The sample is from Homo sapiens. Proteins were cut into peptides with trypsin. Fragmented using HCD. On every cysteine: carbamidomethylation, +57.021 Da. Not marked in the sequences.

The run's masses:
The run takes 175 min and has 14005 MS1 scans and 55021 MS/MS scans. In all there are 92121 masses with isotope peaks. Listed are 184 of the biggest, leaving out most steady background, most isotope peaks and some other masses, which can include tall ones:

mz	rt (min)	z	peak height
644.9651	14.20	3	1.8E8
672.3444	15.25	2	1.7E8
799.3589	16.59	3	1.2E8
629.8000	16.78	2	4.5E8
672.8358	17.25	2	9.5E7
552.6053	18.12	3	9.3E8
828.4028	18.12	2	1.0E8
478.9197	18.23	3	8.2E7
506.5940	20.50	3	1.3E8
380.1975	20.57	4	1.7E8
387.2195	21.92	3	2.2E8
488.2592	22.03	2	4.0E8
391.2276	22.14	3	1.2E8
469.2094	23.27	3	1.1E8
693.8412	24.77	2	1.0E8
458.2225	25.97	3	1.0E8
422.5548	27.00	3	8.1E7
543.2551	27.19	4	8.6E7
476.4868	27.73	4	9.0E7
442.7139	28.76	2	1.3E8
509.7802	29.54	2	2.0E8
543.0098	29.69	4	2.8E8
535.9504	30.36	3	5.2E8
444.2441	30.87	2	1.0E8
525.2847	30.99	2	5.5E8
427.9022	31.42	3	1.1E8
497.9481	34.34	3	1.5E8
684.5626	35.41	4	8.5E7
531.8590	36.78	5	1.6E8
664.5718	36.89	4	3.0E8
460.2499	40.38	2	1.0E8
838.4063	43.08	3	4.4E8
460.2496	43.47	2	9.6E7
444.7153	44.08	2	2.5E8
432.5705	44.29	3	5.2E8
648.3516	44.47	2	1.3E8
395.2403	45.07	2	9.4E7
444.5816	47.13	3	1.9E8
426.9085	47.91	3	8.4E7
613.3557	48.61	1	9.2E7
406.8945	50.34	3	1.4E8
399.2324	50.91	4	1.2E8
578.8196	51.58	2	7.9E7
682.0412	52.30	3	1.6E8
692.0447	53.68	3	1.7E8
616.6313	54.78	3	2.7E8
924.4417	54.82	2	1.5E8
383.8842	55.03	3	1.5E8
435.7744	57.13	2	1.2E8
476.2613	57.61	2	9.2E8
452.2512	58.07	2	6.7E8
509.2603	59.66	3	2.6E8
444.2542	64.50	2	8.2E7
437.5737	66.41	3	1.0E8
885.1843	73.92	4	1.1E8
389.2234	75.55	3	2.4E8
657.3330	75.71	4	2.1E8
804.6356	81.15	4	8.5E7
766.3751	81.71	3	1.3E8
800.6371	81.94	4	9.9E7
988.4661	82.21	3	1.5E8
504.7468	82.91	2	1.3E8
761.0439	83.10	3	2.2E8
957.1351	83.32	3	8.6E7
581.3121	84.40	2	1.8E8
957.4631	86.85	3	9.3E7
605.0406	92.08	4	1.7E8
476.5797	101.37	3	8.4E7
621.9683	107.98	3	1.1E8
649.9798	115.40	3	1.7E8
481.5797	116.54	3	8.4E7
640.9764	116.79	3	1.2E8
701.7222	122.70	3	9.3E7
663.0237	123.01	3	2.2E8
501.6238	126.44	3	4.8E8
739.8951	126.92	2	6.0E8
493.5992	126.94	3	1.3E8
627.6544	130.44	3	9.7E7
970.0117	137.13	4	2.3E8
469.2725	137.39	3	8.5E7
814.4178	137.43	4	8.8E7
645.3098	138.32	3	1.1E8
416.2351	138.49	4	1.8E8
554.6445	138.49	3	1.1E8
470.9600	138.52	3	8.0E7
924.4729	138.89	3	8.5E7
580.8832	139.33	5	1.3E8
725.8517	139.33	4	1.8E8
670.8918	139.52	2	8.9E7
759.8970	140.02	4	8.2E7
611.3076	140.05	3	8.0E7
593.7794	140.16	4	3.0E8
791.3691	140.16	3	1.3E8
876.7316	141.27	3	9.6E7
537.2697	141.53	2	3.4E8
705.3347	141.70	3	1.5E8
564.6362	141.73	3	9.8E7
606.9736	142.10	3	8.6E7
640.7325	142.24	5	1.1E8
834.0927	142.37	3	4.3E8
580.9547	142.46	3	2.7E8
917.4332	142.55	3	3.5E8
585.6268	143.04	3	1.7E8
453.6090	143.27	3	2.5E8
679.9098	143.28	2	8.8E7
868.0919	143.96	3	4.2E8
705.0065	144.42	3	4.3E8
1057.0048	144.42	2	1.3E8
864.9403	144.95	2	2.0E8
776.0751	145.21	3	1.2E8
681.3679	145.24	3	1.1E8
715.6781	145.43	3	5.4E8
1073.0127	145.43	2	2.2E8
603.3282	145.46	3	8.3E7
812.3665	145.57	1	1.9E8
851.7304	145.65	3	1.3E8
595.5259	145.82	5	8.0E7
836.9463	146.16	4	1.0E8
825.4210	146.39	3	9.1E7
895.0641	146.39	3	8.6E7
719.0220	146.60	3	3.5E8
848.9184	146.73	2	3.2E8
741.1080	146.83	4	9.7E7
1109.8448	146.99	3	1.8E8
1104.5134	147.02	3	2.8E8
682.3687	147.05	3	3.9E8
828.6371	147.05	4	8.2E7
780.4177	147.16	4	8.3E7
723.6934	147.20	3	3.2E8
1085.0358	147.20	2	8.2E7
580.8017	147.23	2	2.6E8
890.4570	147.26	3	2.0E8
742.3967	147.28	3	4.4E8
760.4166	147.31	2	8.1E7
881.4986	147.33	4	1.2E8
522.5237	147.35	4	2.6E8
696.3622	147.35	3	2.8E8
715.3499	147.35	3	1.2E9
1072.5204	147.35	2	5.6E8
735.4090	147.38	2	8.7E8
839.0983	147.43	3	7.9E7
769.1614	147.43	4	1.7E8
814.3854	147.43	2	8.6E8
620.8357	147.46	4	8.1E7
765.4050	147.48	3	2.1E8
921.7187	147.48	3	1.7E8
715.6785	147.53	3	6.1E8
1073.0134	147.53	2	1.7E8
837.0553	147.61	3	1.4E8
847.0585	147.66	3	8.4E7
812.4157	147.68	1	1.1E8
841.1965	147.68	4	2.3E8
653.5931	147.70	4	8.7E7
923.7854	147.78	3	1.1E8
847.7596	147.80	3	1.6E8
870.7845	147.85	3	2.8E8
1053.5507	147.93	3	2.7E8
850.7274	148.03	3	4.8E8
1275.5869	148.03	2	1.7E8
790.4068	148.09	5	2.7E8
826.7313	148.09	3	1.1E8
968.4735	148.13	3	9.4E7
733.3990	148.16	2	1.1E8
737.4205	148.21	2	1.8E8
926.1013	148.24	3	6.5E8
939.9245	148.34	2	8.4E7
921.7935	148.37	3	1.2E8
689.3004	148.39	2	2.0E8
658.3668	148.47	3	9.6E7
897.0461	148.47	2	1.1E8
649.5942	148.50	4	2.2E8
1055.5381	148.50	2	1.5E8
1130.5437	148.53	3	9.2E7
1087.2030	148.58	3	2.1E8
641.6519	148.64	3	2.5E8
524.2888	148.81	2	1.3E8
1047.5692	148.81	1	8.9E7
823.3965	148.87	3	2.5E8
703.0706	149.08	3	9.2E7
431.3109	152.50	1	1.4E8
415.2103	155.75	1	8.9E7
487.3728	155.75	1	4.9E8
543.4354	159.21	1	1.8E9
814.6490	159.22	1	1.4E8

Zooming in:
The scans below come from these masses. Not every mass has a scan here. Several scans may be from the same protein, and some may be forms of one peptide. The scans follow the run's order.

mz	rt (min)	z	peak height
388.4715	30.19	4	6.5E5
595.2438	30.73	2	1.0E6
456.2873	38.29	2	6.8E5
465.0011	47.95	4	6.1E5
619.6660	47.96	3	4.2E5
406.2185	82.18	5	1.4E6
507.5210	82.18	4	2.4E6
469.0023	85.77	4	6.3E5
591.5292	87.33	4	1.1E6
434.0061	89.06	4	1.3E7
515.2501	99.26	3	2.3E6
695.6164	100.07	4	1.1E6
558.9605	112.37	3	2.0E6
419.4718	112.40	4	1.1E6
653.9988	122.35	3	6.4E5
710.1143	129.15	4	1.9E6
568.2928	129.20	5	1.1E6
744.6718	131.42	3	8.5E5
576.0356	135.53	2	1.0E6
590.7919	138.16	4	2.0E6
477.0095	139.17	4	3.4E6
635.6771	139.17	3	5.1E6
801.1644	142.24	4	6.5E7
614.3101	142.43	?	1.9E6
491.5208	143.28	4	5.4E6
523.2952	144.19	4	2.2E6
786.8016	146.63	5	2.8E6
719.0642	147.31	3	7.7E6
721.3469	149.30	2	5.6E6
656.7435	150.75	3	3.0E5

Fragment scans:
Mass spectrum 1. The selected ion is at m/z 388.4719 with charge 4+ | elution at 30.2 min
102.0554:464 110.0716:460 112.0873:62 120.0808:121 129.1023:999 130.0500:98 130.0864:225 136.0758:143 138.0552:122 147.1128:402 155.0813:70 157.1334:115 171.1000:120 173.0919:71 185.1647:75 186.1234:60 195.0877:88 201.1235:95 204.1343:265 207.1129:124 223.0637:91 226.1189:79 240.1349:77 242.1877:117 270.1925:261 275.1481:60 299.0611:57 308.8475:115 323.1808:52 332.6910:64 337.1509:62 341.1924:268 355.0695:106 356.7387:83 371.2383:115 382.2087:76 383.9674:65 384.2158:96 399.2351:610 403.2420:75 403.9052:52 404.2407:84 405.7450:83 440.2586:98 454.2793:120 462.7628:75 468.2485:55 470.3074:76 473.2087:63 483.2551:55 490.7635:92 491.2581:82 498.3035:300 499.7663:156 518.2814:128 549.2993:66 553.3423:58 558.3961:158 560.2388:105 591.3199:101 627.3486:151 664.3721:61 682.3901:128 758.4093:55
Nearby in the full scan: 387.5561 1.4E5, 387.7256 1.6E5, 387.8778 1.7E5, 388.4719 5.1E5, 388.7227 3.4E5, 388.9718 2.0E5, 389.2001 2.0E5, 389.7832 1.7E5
Sequence: RIEVENKEVLHGK [0.99]
Annotation:
- imm E, 102.0554
- imm H, 110.0716
- imm R-17, 112.0873
- y1-18, 129.1023
- y1-17, 130.0864
- y1, 147.1128
- y3^2+, 171.1000
- y2-18, 186.1234
- int HG, 195.0877
- y2, 204.1343
- b2, 270.1925
- y8^3+, 308.8475
- y3-18, 323.1808
- y6-18^2+, 332.6910
- y3, 341.1924
- a3, 371.2383
- b3-17, 382.2087
- parent-18^4+, 383.9674
- parent-17^4+, 384.2158
- b3, 399.2351
- y7^2+, 405.7450
- y4, 454.2793
- y8^2+, 462.7628
- a4, 470.3074
- b8-18^2+, 490.7635
- b8-17^2+, 491.2581
- b4, 498.3035
- b8^2+, 499.7663
- y9-18^2+, 518.2814
- b9^2+, 549.2993
- y5, 553.3423
- b5, 627.3486
- y6-18, 664.3721
- y6, 682.3901

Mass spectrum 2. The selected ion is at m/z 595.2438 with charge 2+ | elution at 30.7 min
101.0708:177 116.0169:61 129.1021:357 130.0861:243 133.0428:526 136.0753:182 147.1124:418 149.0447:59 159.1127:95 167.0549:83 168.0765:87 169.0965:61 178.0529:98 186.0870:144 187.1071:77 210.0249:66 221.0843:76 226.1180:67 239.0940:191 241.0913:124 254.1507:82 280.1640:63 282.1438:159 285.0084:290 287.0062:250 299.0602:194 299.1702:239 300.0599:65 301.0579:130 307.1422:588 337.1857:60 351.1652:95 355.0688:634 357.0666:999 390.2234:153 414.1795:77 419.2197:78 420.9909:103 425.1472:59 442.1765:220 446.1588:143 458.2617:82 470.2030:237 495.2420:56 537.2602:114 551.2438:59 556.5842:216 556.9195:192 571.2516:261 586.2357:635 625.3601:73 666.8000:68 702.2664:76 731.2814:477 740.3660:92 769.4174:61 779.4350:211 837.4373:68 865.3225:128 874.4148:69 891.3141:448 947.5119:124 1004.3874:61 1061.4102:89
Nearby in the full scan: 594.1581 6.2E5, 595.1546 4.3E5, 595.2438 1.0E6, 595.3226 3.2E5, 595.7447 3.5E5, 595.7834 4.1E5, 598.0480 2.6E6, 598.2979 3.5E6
Sequence: QGLCCTYCK [0.99]
Annotation:
- a1, 101.0708
- y1-18, 129.1021
- y1-17, 130.0861
- imm C(cam), 133.0428
- imm Y, 136.0753
- y1, 147.1124
- b2-18, 168.0765
- b2, 186.0870
- b3-17, 282.1438
- b3, 299.1702
- y2, 307.1422
- int CTY, 425.1472
- b4-17, 442.1765
- y6^2+, 446.1588
- y3, 470.2030
- y4, 571.2516
- parent-18^2+, 586.2357
- b6-18, 702.2664
- y5, 731.2814
- b7-18, 865.3225
- y6, 891.3141
- y7, 1004.3874
- y8, 1061.4102

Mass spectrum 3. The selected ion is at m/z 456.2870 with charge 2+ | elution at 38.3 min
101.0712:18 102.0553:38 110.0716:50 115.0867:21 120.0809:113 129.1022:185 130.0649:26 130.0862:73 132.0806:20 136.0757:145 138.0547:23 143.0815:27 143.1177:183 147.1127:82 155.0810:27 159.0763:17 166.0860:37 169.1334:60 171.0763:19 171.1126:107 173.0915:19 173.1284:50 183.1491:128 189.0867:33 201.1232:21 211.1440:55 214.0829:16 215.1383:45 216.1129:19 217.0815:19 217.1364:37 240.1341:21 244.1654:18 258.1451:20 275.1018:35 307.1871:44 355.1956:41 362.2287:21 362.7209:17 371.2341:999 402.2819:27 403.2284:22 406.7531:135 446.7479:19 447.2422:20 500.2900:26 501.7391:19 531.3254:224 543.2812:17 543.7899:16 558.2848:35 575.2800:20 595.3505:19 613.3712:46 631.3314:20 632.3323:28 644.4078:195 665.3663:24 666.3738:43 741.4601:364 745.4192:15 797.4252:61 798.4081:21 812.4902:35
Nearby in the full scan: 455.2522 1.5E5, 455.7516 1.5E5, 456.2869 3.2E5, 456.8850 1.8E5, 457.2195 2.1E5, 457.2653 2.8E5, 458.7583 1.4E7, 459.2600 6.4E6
Sequence: VAPIERVK [0.99]
Annotation:
- imm E, 102.0553
- y1-18, 129.1022
- y1-17, 130.0862
- a2, 143.1177
- y1, 147.1127
- b2, 171.1126
- int PI-28, 183.1491
- int PI, 211.1440
- y6-18^2+, 362.2287
- y6-17^2+, 362.7209
- y6^2+, 371.2341
- y3, 402.2819
- y7^2+, 406.7531
- y4, 531.3254
- y5, 644.4078
- y6, 741.4601
- y7, 812.4902

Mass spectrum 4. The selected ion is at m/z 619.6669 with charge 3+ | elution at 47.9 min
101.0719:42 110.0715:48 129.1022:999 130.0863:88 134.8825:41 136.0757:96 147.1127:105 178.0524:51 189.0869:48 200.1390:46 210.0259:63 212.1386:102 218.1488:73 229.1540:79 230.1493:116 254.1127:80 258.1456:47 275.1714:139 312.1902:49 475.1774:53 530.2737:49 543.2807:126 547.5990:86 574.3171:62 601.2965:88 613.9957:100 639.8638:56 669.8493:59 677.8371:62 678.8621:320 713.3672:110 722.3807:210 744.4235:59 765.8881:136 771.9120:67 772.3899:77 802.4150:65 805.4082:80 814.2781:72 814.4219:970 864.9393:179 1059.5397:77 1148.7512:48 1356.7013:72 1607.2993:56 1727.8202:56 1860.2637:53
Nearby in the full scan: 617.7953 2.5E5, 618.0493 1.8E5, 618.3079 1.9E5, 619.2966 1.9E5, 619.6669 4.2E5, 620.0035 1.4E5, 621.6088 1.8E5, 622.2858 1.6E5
Sequence: KTPSSPSLGSLQQRDGAK [0.99]
Annotation:
- imm Q, 101.0719
- y1-18, 129.1022
- y1-17, 130.0863
- y1, 147.1127
- y2-18, 200.1390
- b2-18, 212.1386
- y2, 218.1488
- b2, 230.1493
- y3-17, 258.1456
- y3, 275.1714
- y10^2+, 530.2737
- y16^3+, 543.2807
- parent-17^3+, 613.9957
- y13-18^2+, 669.8493
- y13^2+, 678.8621
- y14-18^2+, 713.3672
- y14^2+, 722.3807
- y15^2+, 765.8881
- y7, 802.4150
- y16-18^2+, 805.4082
- y16^2+, 814.4219
- y17^2+, 864.9393
- y10, 1059.5397
- y13, 1356.7013

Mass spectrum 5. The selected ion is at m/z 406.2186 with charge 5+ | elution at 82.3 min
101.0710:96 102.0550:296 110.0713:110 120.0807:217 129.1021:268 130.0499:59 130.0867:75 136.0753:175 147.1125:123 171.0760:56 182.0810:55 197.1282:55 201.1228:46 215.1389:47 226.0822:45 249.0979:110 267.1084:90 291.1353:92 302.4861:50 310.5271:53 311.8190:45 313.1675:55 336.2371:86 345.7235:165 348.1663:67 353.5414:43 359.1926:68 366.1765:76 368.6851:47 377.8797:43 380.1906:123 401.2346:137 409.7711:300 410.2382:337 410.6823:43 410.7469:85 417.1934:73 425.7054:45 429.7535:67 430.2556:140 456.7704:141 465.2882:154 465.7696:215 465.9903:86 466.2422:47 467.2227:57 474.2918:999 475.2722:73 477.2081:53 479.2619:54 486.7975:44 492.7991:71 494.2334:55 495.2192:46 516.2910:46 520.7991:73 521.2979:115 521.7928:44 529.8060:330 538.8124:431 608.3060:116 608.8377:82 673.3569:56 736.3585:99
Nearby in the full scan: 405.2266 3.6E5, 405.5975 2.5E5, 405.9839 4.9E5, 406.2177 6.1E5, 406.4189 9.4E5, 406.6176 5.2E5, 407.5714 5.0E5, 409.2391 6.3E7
Sequence: IEHVEQNTEEFLRVRK [0.99]
Annotation:
- imm Q, 101.0710
- imm E, 102.0550
- imm H, 110.0713
- imm F, 120.0807
- y1-18, 129.1021
- y1-17, 130.0867
- y1, 147.1125
- a2, 215.1389
- int EH-18, 249.0979
- int EH, 267.1084
- y5^2+, 336.2371
- int EHV-18, 348.1663
- int EHV, 366.1765
- b6^2+, 368.6851
- b3, 380.1906
- y6^2+, 409.7711
- b7-17^2+, 417.1934
- b7^2+, 425.7054
- y7-18^2+, 465.2882
- b8-18^2+, 467.2227
- y7^2+, 474.2918
- b4, 479.2619
- int HVEQ, 494.2334
- int EHVE, 495.2192
- y8-18^2+, 529.8060
- y8^2+, 538.8124
- b5, 608.3060
- b6, 736.3585

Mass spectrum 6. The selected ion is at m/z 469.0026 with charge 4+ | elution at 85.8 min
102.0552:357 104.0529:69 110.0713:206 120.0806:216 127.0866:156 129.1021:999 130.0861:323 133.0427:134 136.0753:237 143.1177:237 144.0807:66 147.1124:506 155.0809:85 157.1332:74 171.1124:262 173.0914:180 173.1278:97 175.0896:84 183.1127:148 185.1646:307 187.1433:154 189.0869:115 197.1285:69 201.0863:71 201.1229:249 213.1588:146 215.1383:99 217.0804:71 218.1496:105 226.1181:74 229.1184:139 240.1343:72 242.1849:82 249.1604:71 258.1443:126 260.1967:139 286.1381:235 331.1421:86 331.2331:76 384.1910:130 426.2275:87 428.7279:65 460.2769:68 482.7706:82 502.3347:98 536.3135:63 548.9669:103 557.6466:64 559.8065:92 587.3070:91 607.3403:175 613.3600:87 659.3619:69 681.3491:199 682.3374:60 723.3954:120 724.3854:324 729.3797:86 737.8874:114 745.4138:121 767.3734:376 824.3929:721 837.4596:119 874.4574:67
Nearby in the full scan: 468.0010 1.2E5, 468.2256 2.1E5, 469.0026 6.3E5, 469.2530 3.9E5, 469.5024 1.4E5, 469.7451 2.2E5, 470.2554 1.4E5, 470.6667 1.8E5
Sequence: LDGLIKETEENENKIK [0.99]
Annotation:
- imm E, 102.0552
- y1-18, 129.1021
- y1-17, 130.0861
- y1, 147.1124
- a2, 201.1229
- b2, 229.1184
- y2-18, 242.1849
- a3, 258.1443
- y2, 260.1967
- b3, 286.1381
- y7-18^2+, 428.7279
- y4, 502.3347
- y14^3+, 548.9669
- y15^3+, 587.3070
- y5-18, 613.3600
- y11^2+, 681.3491
- y12-17^2+, 729.3797
- y12^2+, 737.8874
- y6, 745.4138
- y7, 874.4574

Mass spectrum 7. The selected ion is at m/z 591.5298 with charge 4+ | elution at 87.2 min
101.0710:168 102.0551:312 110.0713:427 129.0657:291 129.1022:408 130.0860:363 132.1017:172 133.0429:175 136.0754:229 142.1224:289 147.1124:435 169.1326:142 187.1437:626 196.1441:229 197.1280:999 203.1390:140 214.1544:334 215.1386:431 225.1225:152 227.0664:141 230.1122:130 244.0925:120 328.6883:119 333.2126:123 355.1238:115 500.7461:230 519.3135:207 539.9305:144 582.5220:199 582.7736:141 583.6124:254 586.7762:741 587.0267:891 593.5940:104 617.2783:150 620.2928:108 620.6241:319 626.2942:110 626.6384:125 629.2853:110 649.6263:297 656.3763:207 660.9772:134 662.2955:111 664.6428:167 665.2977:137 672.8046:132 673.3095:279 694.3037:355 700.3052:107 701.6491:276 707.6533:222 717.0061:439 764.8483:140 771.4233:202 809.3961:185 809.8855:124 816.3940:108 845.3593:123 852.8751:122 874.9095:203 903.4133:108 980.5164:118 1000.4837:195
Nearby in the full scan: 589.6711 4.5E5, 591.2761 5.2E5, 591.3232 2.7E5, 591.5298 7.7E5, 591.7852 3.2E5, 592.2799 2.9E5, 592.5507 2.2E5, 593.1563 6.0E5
Sequence: QIEDQMTRLCSPSCHSVSVK isolated at M+1 [0.99]
Annotation:
- a1, 101.0710
- imm E, 102.0551
- imm H, 110.0713
- y1-18, 129.1022
- y1-17, 130.0860
- imm C(cam), 133.0429
- y1, 147.1124
- a2, 214.1544
- b2-17, 225.1225
- int DQ, 244.0925
- y6^2+, 328.6883
- y3, 333.2126
- y9^2+, 500.7461
- y5, 519.3135
- y14^3+, 539.9305
- y15^3+, 583.6124
- parent-18^4+, 586.7762
- parent-17^4+, 587.0267
- y16^3+, 626.2942
- b10-18^2+, 629.2853
- y6, 656.3763
- y17^3+, 664.6428
- b11-18^2+, 672.8046
- b11-18^2+ iso1, 673.3095
- y18^3+, 707.6533
- b13-18^2+, 764.8483
- y14^2+, 809.3961
- y7, 816.3940
- b14-17^2+, 845.3593
- y15^2+, 874.9095
- y9, 1000.4837

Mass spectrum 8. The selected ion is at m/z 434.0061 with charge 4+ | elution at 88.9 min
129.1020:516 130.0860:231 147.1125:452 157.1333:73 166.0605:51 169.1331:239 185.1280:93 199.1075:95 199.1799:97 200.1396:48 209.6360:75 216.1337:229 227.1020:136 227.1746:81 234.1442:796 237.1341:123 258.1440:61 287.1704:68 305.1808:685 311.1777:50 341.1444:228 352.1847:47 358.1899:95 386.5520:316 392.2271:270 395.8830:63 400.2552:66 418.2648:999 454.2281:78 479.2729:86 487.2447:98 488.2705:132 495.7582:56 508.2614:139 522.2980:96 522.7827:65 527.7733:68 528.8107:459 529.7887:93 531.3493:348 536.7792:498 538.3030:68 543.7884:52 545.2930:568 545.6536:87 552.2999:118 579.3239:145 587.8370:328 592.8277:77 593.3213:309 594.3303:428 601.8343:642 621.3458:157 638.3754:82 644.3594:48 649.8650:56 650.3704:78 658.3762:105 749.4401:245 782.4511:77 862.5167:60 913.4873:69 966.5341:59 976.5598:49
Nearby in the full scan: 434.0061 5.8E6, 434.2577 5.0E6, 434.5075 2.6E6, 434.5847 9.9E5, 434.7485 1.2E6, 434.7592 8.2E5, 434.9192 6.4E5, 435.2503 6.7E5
Sequence: no confident match

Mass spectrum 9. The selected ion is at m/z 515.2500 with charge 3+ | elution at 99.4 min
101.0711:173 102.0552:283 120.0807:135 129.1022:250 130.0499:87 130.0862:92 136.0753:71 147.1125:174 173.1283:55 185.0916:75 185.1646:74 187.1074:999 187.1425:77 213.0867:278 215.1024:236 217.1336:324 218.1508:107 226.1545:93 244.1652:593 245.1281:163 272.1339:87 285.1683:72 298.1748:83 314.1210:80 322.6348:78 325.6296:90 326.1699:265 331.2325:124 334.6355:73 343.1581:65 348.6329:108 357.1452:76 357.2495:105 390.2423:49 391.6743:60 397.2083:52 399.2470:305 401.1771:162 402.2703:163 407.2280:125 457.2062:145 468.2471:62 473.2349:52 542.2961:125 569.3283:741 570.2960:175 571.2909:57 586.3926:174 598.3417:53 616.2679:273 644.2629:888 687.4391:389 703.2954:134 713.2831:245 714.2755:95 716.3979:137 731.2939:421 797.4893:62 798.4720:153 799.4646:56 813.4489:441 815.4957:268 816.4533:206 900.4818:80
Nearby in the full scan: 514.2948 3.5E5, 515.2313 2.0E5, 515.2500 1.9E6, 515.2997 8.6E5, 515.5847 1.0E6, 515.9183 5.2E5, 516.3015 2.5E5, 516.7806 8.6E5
Sequence: RDENESPFPDIPK [0.99]
Annotation:
- imm E, 102.0552
- imm F, 120.0807
- y1-18, 129.1022
- y1-17, 130.0862
- y1, 147.1125
- int SP, 185.0916
- int PD, 213.0867
- int PF-28, 217.1336
- y2-18, 226.1545
- y2, 244.1652
- int PF, 245.1281
- b2, 272.1339
- y5^2+, 285.1683
- b5-17^2+, 314.1210
- b5^2+, 322.6348
- int PDI, 326.1699
- b6-18^2+, 357.1452
- y3, 357.2495
- b3, 401.1771
- y7^2+, 407.2280
- int PFPD, 457.2062
- int FPDI, 473.2349
- y5, 569.3283
- a5, 616.2679
- b5, 644.2629
- a6, 703.2954
- b6-18, 713.2831
- y6, 716.3979
- b6, 731.2939
- y7, 813.4489
- y8, 900.4818

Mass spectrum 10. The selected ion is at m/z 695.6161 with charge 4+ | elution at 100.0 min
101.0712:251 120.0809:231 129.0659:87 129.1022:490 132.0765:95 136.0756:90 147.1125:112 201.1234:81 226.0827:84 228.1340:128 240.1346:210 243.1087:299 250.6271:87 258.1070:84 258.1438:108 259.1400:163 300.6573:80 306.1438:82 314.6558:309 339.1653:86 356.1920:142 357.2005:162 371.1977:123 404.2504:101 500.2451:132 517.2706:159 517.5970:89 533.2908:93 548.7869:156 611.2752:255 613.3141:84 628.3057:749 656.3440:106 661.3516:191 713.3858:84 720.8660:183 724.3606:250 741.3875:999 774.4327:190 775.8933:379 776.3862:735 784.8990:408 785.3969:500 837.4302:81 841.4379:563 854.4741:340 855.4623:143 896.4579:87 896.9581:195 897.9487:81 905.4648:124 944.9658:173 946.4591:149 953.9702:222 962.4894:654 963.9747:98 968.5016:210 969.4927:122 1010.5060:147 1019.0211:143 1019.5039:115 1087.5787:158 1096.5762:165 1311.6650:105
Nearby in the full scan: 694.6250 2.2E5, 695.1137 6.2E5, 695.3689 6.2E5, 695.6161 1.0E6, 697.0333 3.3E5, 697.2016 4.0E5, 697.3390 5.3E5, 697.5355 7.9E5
Sequence: KENQQIINQIQESHAEIIQEKEK isolated at M+2 [0.99]
Annotation:
- imm Q, 101.0712
- y1-18, 129.1022
- y1, 147.1125
- int IN, 228.1340
- b2-18, 240.1346
- int NQ, 243.1087
- b4^2+, 250.6271
- int QE, 258.1070
- b2, 258.1438
- b5-17^2+, 306.1438
- b5^2+, 314.6558
- int INQ, 356.1920
- b6^2+, 371.1977
- y3, 404.2504
- b4, 500.2451
- y4, 533.2908
- b9^2+, 548.7869
- b5-17, 611.2752
- b5, 628.3057
- y11^2+, 656.3440
- y5, 661.3516
- y12^2+, 720.8660
- b6-17, 724.3606
- b6, 741.3875
- y6, 774.4327
- y13-18^2+, 775.8933
- y13-17^2+, 776.3862
- y13^2+, 784.8990
- y13^2+ iso1, 785.3969
- b7-17, 837.4302
- y14^2+, 841.4379
- b7, 854.4741
- y15-18^2+, 896.4579
- y15-17^2+, 896.9581
- y15^2+, 905.4648
- y16-17^2+, 953.9702
- y16^2+, 962.4894
- b8, 968.5016
- y17-17^2+, 1010.5060
- y17^2+, 1019.0211
- y9, 1087.5787
- b9, 1096.5762
- y11, 1311.6650

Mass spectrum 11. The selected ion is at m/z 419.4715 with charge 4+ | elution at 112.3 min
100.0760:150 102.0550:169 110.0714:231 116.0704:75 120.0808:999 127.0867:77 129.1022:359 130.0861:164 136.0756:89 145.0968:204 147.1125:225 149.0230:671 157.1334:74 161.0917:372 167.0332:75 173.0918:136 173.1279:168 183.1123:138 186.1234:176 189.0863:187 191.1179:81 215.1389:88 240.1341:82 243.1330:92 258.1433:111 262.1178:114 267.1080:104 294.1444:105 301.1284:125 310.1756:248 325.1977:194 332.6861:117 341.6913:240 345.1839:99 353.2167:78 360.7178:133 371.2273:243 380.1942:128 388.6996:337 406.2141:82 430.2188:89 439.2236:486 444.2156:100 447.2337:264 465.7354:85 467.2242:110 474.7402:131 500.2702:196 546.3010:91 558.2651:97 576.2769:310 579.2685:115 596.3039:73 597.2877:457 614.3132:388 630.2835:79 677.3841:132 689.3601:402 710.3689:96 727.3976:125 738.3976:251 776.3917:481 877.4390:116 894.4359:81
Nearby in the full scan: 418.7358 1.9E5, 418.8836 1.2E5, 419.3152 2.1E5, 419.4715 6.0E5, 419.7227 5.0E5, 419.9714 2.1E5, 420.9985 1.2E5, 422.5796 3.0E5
Sequence: KELENLATSLEHYK [0.99]
Annotation:
- imm E, 102.0550
- imm H, 110.0714
- y1-18, 129.1022
- y1-17, 130.0861
- imm Y, 136.0756
- int AT-28, 145.0968
- y1, 147.1125
- int TS-28, 161.0917
- int AT, 173.0918
- int TS, 189.0863
- int EL-28, 215.1389
- b2-18, 240.1341
- int EL, 243.1330
- b2, 258.1433
- int EH, 267.1080
- int HY, 301.1284
- y2, 310.1756
- y5^2+, 345.1839
- b3-18, 353.2167
- b3, 371.2273
- int LEH, 380.1942
- y6^2+, 388.6996
- y7-18^2+, 430.2188
- y7^2+, 439.2236
- y3, 447.2337
- y8-18^2+, 465.7354
- int SLEH, 467.2242
- y8^2+, 474.7402
- b4, 500.2702
- y4-18, 558.2651
- y4, 576.2769
- b5-18, 596.3039
- b5-17, 597.2877
- b5, 614.3132
- y5, 689.3601
- b6-17, 710.3689
- b6, 727.3976
- y6, 776.3917
- y7, 877.4390

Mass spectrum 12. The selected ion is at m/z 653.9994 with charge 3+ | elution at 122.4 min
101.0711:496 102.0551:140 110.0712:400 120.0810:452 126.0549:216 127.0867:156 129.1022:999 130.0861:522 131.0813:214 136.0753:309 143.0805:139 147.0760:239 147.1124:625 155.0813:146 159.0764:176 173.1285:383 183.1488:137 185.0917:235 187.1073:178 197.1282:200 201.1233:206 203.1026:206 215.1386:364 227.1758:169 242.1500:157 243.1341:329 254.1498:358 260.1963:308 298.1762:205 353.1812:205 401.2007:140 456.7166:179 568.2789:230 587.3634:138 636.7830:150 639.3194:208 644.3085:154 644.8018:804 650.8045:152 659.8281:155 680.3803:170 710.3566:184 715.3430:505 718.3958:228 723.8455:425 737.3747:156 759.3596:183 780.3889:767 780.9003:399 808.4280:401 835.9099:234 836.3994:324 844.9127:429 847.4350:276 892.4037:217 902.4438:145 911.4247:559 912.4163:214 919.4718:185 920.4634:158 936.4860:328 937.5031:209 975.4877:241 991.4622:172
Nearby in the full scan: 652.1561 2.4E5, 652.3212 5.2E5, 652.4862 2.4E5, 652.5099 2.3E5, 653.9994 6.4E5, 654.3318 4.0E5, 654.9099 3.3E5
Sequence: ASLELQEDVQEMNAVRK [0.99]
Annotation:
- imm Q, 101.0711
- imm E, 102.0551
- y1-18, 129.1022
- y1-17, 130.0861
- a2, 131.0813
- y1, 147.1124
- b2, 159.0764
- b3-18, 254.1498
- b4, 401.2007
- y5, 587.3634
- y11-18^2+, 650.8045
- y11^2+, 659.8281
- y12-17^2+, 715.3430
- y6, 718.3958
- y12^2+, 723.8455
- y13^2+, 780.3889
- y14-18^2+, 835.9099
- y14-17^2+, 836.3994
- y14^2+, 844.9127
- y7, 847.4350
- y8, 975.4877

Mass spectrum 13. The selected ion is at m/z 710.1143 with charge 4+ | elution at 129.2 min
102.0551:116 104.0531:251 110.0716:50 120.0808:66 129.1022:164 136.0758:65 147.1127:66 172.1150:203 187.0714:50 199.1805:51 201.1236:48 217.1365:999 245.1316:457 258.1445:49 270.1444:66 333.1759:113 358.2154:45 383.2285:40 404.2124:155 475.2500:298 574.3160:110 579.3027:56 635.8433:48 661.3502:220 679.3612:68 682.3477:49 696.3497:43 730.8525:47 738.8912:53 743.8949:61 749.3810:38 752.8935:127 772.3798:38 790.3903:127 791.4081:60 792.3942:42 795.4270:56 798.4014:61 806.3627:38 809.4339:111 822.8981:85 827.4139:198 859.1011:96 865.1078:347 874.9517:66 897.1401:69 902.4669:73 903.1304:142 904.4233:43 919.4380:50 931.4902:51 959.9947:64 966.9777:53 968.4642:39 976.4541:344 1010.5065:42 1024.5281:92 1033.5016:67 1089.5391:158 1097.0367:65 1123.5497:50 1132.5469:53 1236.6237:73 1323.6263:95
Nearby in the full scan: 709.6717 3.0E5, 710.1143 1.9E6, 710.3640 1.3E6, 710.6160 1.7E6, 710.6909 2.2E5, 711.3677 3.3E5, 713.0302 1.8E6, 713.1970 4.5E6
Sequence: MLISSIKEKYPSHSFIGEESVAAGEK [0.99]
Annotation:
- imm E, 102.0551
- imm M, 104.0531
- imm H, 110.0716
- imm F, 120.0808
- y1-18, 129.1022
- imm Y, 136.0758
- y1, 147.1127
- int GE, 187.0714
- int IS, 201.1236
- a2, 217.1365
- b2, 245.1316
- y2-18, 258.1445
- y3, 333.1759
- b3, 358.2154
- y4, 404.2124
- y5, 475.2500
- y6, 574.3160
- y7, 661.3502
- y14^2+, 730.8525
- b13-17^2+, 749.3810
- y8-18, 772.3798
- y8, 790.3903
- y22^3+, 798.4014
- y16^2+, 822.8981
- y23^3+, 827.4139
- y24^3+, 865.1078
- b15^2+, 874.9517
- y17^2+, 904.4233
- y9, 919.4380
- b16^2+, 931.4902
- b17^2+, 959.9947
- y18^2+, 968.4642
- y10, 976.4541
- b18^2+, 1024.5281
- y11, 1089.5391
- y20^2+, 1097.0367
- b20-18^2+, 1123.5497
- y13, 1323.6263

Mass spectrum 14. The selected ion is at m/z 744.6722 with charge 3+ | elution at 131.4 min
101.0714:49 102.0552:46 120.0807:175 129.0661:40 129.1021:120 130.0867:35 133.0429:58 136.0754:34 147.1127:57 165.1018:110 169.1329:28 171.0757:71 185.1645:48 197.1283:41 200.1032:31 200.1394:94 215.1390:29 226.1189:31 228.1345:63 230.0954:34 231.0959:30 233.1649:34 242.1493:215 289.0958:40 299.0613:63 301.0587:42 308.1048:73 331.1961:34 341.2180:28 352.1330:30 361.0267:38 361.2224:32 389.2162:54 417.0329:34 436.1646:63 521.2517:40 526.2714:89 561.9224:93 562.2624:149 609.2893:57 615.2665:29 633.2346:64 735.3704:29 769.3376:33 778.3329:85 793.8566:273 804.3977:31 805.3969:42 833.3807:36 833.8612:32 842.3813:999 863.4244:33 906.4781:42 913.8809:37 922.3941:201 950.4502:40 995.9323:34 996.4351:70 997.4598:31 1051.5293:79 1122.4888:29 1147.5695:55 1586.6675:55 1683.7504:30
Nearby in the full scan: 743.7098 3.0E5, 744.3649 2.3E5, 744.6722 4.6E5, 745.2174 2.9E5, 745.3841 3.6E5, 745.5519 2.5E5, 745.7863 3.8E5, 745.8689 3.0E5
Sequence: GAIFCPPCYDVRYAPSCAK [0.90]
Annotation:
- a2, 101.0714
- imm F, 120.0807
- b2, 129.0661
- y1-18, 129.1021
- y1-17, 130.0867
- imm C(cam), 133.0429
- imm Y, 136.0754
- y1, 147.1127
- y2-18, 200.1394
- b3, 242.1493
- int FC, 308.1048
- a4, 361.2224
- b4, 389.2162
- y9^2+, 526.2714
- y5, 562.2624
- int PPCYD, 633.2346
- y13^2+, 793.8566
- y14-18^2+, 833.3807
- y14-17^2+, 833.8612
- y14^2+, 842.3813
- y15-17^2+, 913.8809
- y15^2+, 922.3941
- y16^2+, 995.9323
- y16^2+ iso1, 996.4351
- y9, 1051.5293
- y14, 1683.7504

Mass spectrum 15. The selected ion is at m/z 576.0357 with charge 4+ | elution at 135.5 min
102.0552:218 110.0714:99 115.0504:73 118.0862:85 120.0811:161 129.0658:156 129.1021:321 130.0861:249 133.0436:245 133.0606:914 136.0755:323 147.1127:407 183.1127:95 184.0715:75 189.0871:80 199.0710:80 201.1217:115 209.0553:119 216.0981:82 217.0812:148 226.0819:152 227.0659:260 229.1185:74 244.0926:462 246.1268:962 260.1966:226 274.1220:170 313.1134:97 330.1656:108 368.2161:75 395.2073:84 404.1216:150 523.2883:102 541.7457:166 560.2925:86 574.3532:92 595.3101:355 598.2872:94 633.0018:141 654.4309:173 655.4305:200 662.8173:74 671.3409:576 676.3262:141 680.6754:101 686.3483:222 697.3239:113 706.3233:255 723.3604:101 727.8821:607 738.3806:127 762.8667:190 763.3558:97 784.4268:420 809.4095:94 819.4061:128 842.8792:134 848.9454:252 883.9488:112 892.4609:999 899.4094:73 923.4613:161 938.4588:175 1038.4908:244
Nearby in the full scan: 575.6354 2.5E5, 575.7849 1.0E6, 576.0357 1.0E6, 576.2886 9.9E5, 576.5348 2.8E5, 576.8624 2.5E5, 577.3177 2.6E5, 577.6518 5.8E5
Sequence: DQCISELISRHEEESNILK isolated at M+1 [0.99]
Annotation:
- imm E, 102.0552
- imm H, 110.0714
- y1-18, 129.1021
- y1-17, 130.0861
- imm C(cam), 133.0436
- y1, 147.1127
- int IS-18, 183.1127
- int SE-28, 189.0871
- int SE-18, 199.0710
- int IS, 201.1217
- a2, 216.0981
- int SE, 217.0812
- b2-18, 226.0819
- b2-17, 227.0659
- b2, 244.0926
- int CI-28, 246.1268
- y2, 260.1966
- int CI, 274.1220
- int ISE, 330.1656
- b3, 404.1216
- y13^3+, 523.2883
- y5, 574.3532
- y15^3+, 595.3101
- y16^3+, 633.0018
- y11^2+, 671.3409
- y17^3+, 686.3483
- y12^2+, 727.8821
- y13^2+, 784.4268
- y14^2+, 848.9454
- y15-17^2+, 883.9488
- y15^2+, 892.4609

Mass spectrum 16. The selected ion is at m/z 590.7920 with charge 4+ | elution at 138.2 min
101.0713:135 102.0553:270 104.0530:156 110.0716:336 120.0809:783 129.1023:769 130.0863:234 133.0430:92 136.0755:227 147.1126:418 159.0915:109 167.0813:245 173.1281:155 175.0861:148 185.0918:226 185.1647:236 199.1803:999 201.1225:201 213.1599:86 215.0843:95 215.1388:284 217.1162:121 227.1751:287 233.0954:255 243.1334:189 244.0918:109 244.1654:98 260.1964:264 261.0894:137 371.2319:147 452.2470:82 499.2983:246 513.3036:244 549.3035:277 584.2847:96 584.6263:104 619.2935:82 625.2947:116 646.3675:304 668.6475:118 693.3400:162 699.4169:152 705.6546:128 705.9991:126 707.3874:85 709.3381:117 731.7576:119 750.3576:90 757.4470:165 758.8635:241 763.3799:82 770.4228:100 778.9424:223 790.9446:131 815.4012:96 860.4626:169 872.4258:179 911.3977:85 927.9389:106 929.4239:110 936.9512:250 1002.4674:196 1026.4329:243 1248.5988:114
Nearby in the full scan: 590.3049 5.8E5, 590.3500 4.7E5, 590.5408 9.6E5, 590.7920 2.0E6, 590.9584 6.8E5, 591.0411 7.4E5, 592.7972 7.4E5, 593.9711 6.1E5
Sequence: LLEMENIMHSQNCEIKELK isolated at M+1 [0.99]
Annotation:
- imm Q, 101.0713
- imm E, 102.0553
- imm M, 104.0530
- imm H, 110.0716
- y1-18, 129.1023
- y1-17, 130.0863
- imm C(cam), 133.0430
- y1, 147.1126
- a2, 199.1803
- b2, 227.1751
- y2, 260.1964
- y3-18, 371.2319
- y16^3+, 668.6475
- y11^2+, 693.3400
- y12-17^2+, 750.3576
- y12^2+, 758.8635
- y13^2+, 815.4012
- y14^2+, 872.4258
- y15-18^2+, 927.9389
- y15^2+, 936.9512
- y16^2+, 1002.4674

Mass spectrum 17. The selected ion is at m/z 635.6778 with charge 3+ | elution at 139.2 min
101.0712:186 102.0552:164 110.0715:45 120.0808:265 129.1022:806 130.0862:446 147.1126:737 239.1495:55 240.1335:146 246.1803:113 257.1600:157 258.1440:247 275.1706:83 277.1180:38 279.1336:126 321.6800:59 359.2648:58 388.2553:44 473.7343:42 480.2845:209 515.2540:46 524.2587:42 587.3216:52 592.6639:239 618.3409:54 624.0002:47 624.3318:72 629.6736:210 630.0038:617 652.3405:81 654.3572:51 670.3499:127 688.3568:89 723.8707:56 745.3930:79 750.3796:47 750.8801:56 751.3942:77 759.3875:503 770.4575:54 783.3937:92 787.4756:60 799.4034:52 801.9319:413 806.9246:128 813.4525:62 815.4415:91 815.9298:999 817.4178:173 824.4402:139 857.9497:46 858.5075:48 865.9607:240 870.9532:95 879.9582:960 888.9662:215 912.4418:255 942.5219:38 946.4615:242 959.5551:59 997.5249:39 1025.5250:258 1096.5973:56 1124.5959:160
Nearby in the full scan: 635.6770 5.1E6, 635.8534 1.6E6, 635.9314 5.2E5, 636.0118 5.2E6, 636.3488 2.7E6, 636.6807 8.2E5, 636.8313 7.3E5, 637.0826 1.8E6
Sequence: EGVREVFETATRAALQK [0.99]
Annotation:
- imm Q, 101.0712
- a1, 102.0552
- imm F, 120.0808
- y1-18, 129.1022
- y1-17, 130.0862
- y1, 147.1126
- y2-18, 257.1600
- a3, 258.1440
- y2, 275.1706
- int FE, 277.1180
- y3, 388.2553
- b8^2+, 473.7343
- y9^2+, 480.2845
- b9-18^2+, 515.2540
- b9^2+, 524.2587
- y16^3+, 592.6639
- y11^2+, 618.3409
- parent-18^3+, 629.6736
- parent-17^3+, 630.0038
- b6-18, 652.3405
- b6, 670.3499
- b12^2+, 688.3568
- b13^2+, 723.8707
- b14-18^2+, 750.3796
- b14-17^2+, 750.8801
- b14^2+, 759.3875
- y7-17, 770.4575
- y7, 787.4756
- b7-18, 799.4034
- y14-17^2+, 801.9319
- b15-18^2+, 806.9246
- b15^2+, 815.9298
- b7, 817.4178
- y8, 858.5075
- b16-18^2+, 870.9532
- b16^2+, 879.9582
- b8, 946.4615
- y9, 959.5551

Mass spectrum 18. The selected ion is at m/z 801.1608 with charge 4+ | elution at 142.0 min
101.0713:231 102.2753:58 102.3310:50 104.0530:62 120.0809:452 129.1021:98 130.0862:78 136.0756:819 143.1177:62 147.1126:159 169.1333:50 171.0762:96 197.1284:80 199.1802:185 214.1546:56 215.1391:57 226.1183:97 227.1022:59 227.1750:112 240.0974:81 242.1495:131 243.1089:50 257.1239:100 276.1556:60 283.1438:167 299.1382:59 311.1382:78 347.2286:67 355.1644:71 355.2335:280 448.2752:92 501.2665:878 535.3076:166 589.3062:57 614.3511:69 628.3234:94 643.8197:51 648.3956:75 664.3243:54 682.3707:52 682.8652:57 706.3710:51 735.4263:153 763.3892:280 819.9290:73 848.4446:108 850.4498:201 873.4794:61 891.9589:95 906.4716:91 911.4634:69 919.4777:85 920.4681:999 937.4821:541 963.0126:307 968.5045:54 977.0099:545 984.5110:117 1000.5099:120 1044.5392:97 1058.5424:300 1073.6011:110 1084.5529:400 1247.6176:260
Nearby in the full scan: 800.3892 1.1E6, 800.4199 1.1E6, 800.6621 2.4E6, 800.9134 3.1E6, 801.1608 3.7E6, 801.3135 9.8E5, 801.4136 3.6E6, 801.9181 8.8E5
Sequence: VVEDRGVQRTDVGNLGSGIYFSDSLSTSIK isolated at M+2 [0.99]
Annotation:
- imm Q, 101.0713
- imm F, 120.0809
- y1-18, 129.1021
- y1-17, 130.0862
- imm Y, 136.0756
- y1, 147.1126
- int YF-28, 283.1438
- int YF, 311.1382
- y3, 347.2286
- y4, 448.2752
- y5, 535.3076
- b11^2+, 628.3234
- y6, 648.3956
- b13^2+, 706.3710
- y7, 735.4263
- b14^2+, 763.3892
- b15^2+, 819.9290
- b16^2+, 848.4446
- y8, 850.4498
- b17^2+, 891.9589
- b18-18^2+, 911.4634
- y9-18, 919.4777
- b18^2+, 920.4681
- y9, 937.4821
- b19-17^2+, 968.5045
- b19^2+, 977.0099
- b20^2+, 1058.5424
- y10, 1084.5529
- y11, 1247.6176

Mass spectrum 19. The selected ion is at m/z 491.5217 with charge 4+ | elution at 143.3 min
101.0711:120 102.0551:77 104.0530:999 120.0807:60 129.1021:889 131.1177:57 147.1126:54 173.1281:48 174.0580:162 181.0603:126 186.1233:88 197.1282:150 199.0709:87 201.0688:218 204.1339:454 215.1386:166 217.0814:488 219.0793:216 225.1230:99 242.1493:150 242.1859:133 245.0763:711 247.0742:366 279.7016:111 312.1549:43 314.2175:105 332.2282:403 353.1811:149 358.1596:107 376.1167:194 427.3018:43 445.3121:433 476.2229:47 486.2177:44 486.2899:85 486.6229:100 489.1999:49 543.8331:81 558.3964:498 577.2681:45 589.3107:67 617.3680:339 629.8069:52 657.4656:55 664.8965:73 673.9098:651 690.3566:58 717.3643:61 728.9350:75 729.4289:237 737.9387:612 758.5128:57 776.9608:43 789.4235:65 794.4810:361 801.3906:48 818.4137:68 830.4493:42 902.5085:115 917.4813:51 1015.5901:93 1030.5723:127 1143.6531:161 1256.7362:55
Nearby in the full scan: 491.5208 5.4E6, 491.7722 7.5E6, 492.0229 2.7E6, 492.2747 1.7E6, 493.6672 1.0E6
Sequence: MDELQLFRGDTVLLKGK [0.99]
Annotation:
- imm Q, 101.0711
- imm E, 102.0551
- imm M, 104.0530
- imm F, 120.0807
- y1-18, 129.1021
- y1, 147.1126
- y2-18, 186.1233
- int DT-18, 199.0709
- y2, 204.1339
- int DT, 217.0814
- a2, 219.0793
- int LQ, 242.1493
- int LK, 242.1859
- int DE, 245.0763
- b2, 247.0742
- y5^2+, 279.7016
- y3-18, 314.2175
- y3, 332.2282
- int DEL, 358.1596
- b3, 376.1167
- y4-18, 427.3018
- y4, 445.3121
- int FRGD, 476.2229
- int DELQ, 486.2177
- b4, 489.1999
- y10^2+, 543.8331
- y5, 558.3964
- y11^2+, 617.3680
- y6, 657.4656
- y12^2+, 673.9098
- y13-18^2+, 728.9350
- y13-17^2+, 729.4289
- y13^2+, 737.9387
- y7, 758.5128
- y14^2+, 794.4810

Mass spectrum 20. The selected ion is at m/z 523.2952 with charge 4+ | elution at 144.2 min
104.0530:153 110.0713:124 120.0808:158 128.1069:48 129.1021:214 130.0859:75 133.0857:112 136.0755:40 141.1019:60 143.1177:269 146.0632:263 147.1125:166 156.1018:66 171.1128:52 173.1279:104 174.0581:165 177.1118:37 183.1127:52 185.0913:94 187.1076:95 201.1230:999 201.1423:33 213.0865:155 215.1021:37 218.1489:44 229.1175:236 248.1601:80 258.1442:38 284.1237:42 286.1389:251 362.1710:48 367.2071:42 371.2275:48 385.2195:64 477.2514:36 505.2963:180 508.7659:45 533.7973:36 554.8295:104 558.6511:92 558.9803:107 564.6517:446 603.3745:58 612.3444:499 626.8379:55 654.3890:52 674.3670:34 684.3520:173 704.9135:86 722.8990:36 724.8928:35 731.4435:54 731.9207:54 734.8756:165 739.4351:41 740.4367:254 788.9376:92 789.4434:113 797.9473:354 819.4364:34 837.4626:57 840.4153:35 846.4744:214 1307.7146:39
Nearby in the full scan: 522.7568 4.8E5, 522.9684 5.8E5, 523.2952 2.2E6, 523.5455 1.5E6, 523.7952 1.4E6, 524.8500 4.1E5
Sequence: DIGIPDATGRLEILQIHTK [0.99]
Annotation:
- imm H, 110.0713
- y1-18, 129.1021
- y1-17, 130.0859
- int IG-28, 143.1177
- y1, 147.1125
- int IG, 171.1128
- int PD-28, 185.0913
- a2, 201.1230
- int PD, 213.0865
- b2, 229.1175
- y2, 248.1601
- a3, 258.1442
- int PDA, 284.1237
- b3, 286.1389
- y3-18, 367.2071
- y3, 385.2195
- y15^3+, 564.6517
- y11^2+, 654.3890
- y12^2+, 704.9135
- y13-17^2+, 731.9207
- y13^2+, 740.4367
- y14-18^2+, 788.9376
- y14-18^2+ iso1, 789.4434
- y14^2+, 797.9473
- y15-18^2+, 837.4626
- b9, 840.4153
- y15^2+, 846.4744

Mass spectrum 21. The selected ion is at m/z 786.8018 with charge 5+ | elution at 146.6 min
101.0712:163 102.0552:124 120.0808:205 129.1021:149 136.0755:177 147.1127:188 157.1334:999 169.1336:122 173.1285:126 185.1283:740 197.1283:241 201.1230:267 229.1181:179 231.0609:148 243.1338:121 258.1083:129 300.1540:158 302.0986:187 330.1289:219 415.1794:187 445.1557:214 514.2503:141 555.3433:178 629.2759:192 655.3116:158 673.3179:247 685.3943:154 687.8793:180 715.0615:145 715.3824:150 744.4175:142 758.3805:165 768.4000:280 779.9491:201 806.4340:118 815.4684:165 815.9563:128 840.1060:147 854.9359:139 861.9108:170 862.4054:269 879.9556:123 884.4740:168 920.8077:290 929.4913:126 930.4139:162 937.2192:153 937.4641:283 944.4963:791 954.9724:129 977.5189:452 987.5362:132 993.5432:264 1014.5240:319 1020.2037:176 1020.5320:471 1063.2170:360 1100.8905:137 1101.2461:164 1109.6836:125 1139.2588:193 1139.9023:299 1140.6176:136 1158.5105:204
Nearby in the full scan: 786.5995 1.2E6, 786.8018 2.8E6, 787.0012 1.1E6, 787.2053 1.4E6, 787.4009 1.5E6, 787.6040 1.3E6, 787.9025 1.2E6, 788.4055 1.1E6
Sequence: LADDVDLEQVANETHGHVGADLAALCSEAALQAIRKK isolated at M+1 [0.85]
Annotation:
- imm Q, 101.0712
- imm E, 102.0552
- y1-18, 129.1021
- y1, 147.1127
- a2, 157.1334
- b2, 185.1283
- int DL-28, 201.1230
- int DL, 229.1181
- int DD, 231.0609
- int LE, 243.1338
- int EQ, 258.1083
- b3, 300.1540
- int ADD, 302.0986
- int DDV, 330.1289
- b4, 415.1794
- int DDVD, 445.1557
- b5, 514.2503
- y10-18^2+, 555.3433
- b6, 629.2759
- y12^2+, 687.8793
- y13^2+, 744.4175
- y14^2+, 779.9491
- y15^2+, 815.4684
- y26^3+, 920.8077
- y27^3+, 944.4963
- y28^3+, 977.5189
- y19^2+, 993.5432
- y29^3+, 1020.2037
- y29^3+ iso1, 1020.5320
- y30^3+, 1063.2170
- y31^3+, 1100.8905
- y10-18, 1109.6836
- y32^3+, 1139.2588

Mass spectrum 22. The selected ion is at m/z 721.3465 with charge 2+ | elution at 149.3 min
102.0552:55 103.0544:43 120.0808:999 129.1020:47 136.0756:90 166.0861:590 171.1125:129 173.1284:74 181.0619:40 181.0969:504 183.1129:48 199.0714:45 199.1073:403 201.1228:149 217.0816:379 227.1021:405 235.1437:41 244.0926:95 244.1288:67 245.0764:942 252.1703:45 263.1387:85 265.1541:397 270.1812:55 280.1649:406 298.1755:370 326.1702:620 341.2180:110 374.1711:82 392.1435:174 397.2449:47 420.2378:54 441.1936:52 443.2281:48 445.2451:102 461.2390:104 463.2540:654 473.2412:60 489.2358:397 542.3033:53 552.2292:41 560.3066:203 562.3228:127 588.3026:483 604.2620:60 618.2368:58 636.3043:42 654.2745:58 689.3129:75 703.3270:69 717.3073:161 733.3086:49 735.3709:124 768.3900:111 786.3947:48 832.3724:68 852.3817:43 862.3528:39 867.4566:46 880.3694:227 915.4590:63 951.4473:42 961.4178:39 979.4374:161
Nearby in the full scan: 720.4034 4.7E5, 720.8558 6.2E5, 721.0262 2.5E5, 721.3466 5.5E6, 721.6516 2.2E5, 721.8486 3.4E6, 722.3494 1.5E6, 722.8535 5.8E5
Sequence: DEFPEVYVPTVF [0.99]
Annotation:
- imm E, 102.0552
- imm F, 120.0808
- imm Y, 136.0756
- y1, 166.0861
- int PT-28, 171.1125
- int TV-28, 173.1284
- int PT-18, 181.0969
- int TV-18, 183.1129
- int PT, 199.1073
- int TV, 201.1228
- a2, 217.0816
- int PE, 227.1021
- int VY-28, 235.1437
- b2, 245.0764
- int VY, 263.1387
- y2, 265.1541
- int VPT-18, 280.1649
- int VPT, 298.1755
- int PEV, 326.1702
- int EFP, 374.1711
- b3, 392.1435
- int VPTV, 397.2449
- y4-18, 445.2451
- int YVPT, 461.2390
- y4, 463.2540
- int FPEV, 473.2412
- int PEVY, 489.2358
- y5, 562.3228
- int PEVYV, 588.3026
- b5, 618.2368
- a6, 689.3129
- b6, 717.3073
- b7-18, 862.3528
- b7, 880.3694
- a8, 951.4473
- b8, 979.4374

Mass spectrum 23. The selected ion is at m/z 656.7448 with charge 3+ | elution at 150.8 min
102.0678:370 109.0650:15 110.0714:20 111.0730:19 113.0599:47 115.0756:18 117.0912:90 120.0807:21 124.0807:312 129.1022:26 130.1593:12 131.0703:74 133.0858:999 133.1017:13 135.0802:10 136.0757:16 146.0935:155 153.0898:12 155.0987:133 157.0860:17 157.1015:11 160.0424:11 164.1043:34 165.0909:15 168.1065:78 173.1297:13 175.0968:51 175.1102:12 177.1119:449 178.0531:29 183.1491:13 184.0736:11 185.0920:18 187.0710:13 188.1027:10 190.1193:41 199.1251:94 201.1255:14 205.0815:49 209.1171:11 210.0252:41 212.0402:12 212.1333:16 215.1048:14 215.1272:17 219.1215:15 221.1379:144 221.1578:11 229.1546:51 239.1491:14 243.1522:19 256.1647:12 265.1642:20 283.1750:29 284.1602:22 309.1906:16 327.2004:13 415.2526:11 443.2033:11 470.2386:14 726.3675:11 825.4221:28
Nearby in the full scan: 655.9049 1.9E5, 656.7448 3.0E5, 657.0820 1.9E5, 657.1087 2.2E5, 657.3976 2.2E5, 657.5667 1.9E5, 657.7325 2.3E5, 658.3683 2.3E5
Sequence: no confident match

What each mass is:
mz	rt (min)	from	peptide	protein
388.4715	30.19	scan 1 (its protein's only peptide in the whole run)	RIEVENKEVLHGK	PARP14 (rests on one peptide)
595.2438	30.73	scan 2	QGLCCTYCK	DGKG
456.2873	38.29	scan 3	VAPIERVK	SLC25A5 (or a close relative)
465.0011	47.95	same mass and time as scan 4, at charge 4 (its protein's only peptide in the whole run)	KTPSSPSLGSLQQRDGAK	CLIP3 (rests on one peptide)
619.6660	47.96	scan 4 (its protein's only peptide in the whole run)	KTPSSPSLGSLQQRDGAK	CLIP3 (rests on one peptide)
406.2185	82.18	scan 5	IEHVEQNTEEFLRVRK	PARP4
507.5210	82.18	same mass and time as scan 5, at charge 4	IEHVEQNTEEFLRVRK	PARP4
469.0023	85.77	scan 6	LDGLIKETEENENKIK	RB1CC1
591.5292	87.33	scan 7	QIEDQMTRLCSPSCHSVSVK isolated at M+1	PARP4
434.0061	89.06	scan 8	unlabelled	-
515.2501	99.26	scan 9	RDENESPFPDIPK	PARP4
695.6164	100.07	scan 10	KENQQIINQIQESHAEIIQEKEK isolated at M+2	RB1CC1
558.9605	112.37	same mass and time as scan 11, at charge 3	KELENLATSLEHYK	KIFBP
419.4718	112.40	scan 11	KELENLATSLEHYK	KIFBP
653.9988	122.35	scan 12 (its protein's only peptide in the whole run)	ASLELQEDVQEMNAVRK	ALAS1 (rests on one peptide)
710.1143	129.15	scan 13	MLISSIKEKYPSHSFIGEESVAAGEK	IMPA1
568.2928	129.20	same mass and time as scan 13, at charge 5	MLISSIKEKYPSHSFIGEESVAAGEK	IMPA1
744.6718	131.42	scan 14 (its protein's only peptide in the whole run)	GAIFCPPCYDVRYAPSCAK	PDLIM7 (rests on one peptide)
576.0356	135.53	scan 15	DQCISELISRHEEESNILK isolated at M+1	RB1CC1
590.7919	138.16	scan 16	LLEMENIMHSQNCEIKELK isolated at M+1	RB1CC1
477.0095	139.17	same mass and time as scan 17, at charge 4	EGVREVFETATRAALQK	RHOB
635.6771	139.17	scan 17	EGVREVFETATRAALQK	RHOB
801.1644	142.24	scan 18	VVEDRGVQRTDVGNLGSGIYFSDSLSTSIK isolated at M+2	PARP4
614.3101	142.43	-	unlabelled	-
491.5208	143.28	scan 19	MDELQLFRGDTVLLKGK	VCP
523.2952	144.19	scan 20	DIGIPDATGRLEILQIHTK	VCP
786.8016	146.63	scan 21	LADDVDLEQVANETHGHVGADLAALCSEAALQAIRKK isolated at M+1	VCP
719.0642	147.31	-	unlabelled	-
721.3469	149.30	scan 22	DEFPEVYVPTVF	RHOB
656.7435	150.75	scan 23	unlabelled	-

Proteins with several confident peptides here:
- Scans 5, 7, 9 and 18: 4 peptides of Protein mono-ADP-ribosyltransferase PARP4 (PARP4, Q9UKK3). These scans cover residues 382-397, 458-487, 1038-1057 and 1181-1193 of its 1724 residues.
- Scans 6, 10, 15 and 16: 4 peptides of RB1-inducible coiled-coil protein 1 (RB1CC1, Q8TDY2). These scans cover residues 878-893, 934-952, 1019-1041 and 1134-1152 of its 1594 residues.
- Scans 17 and 22: 2 peptides of Rho-related GTP-binding protein RhoB (RHOB, P62745). These scans cover residues 28-39 and 165-181 of its 196 residues.
- Scans 19, 20 and 21: 3 peptides of Transitional endoplasmic reticulum ATPase (VCP, P55072). These scans cover residues 46-62, 368-386 and 390-426 of its 806 residues.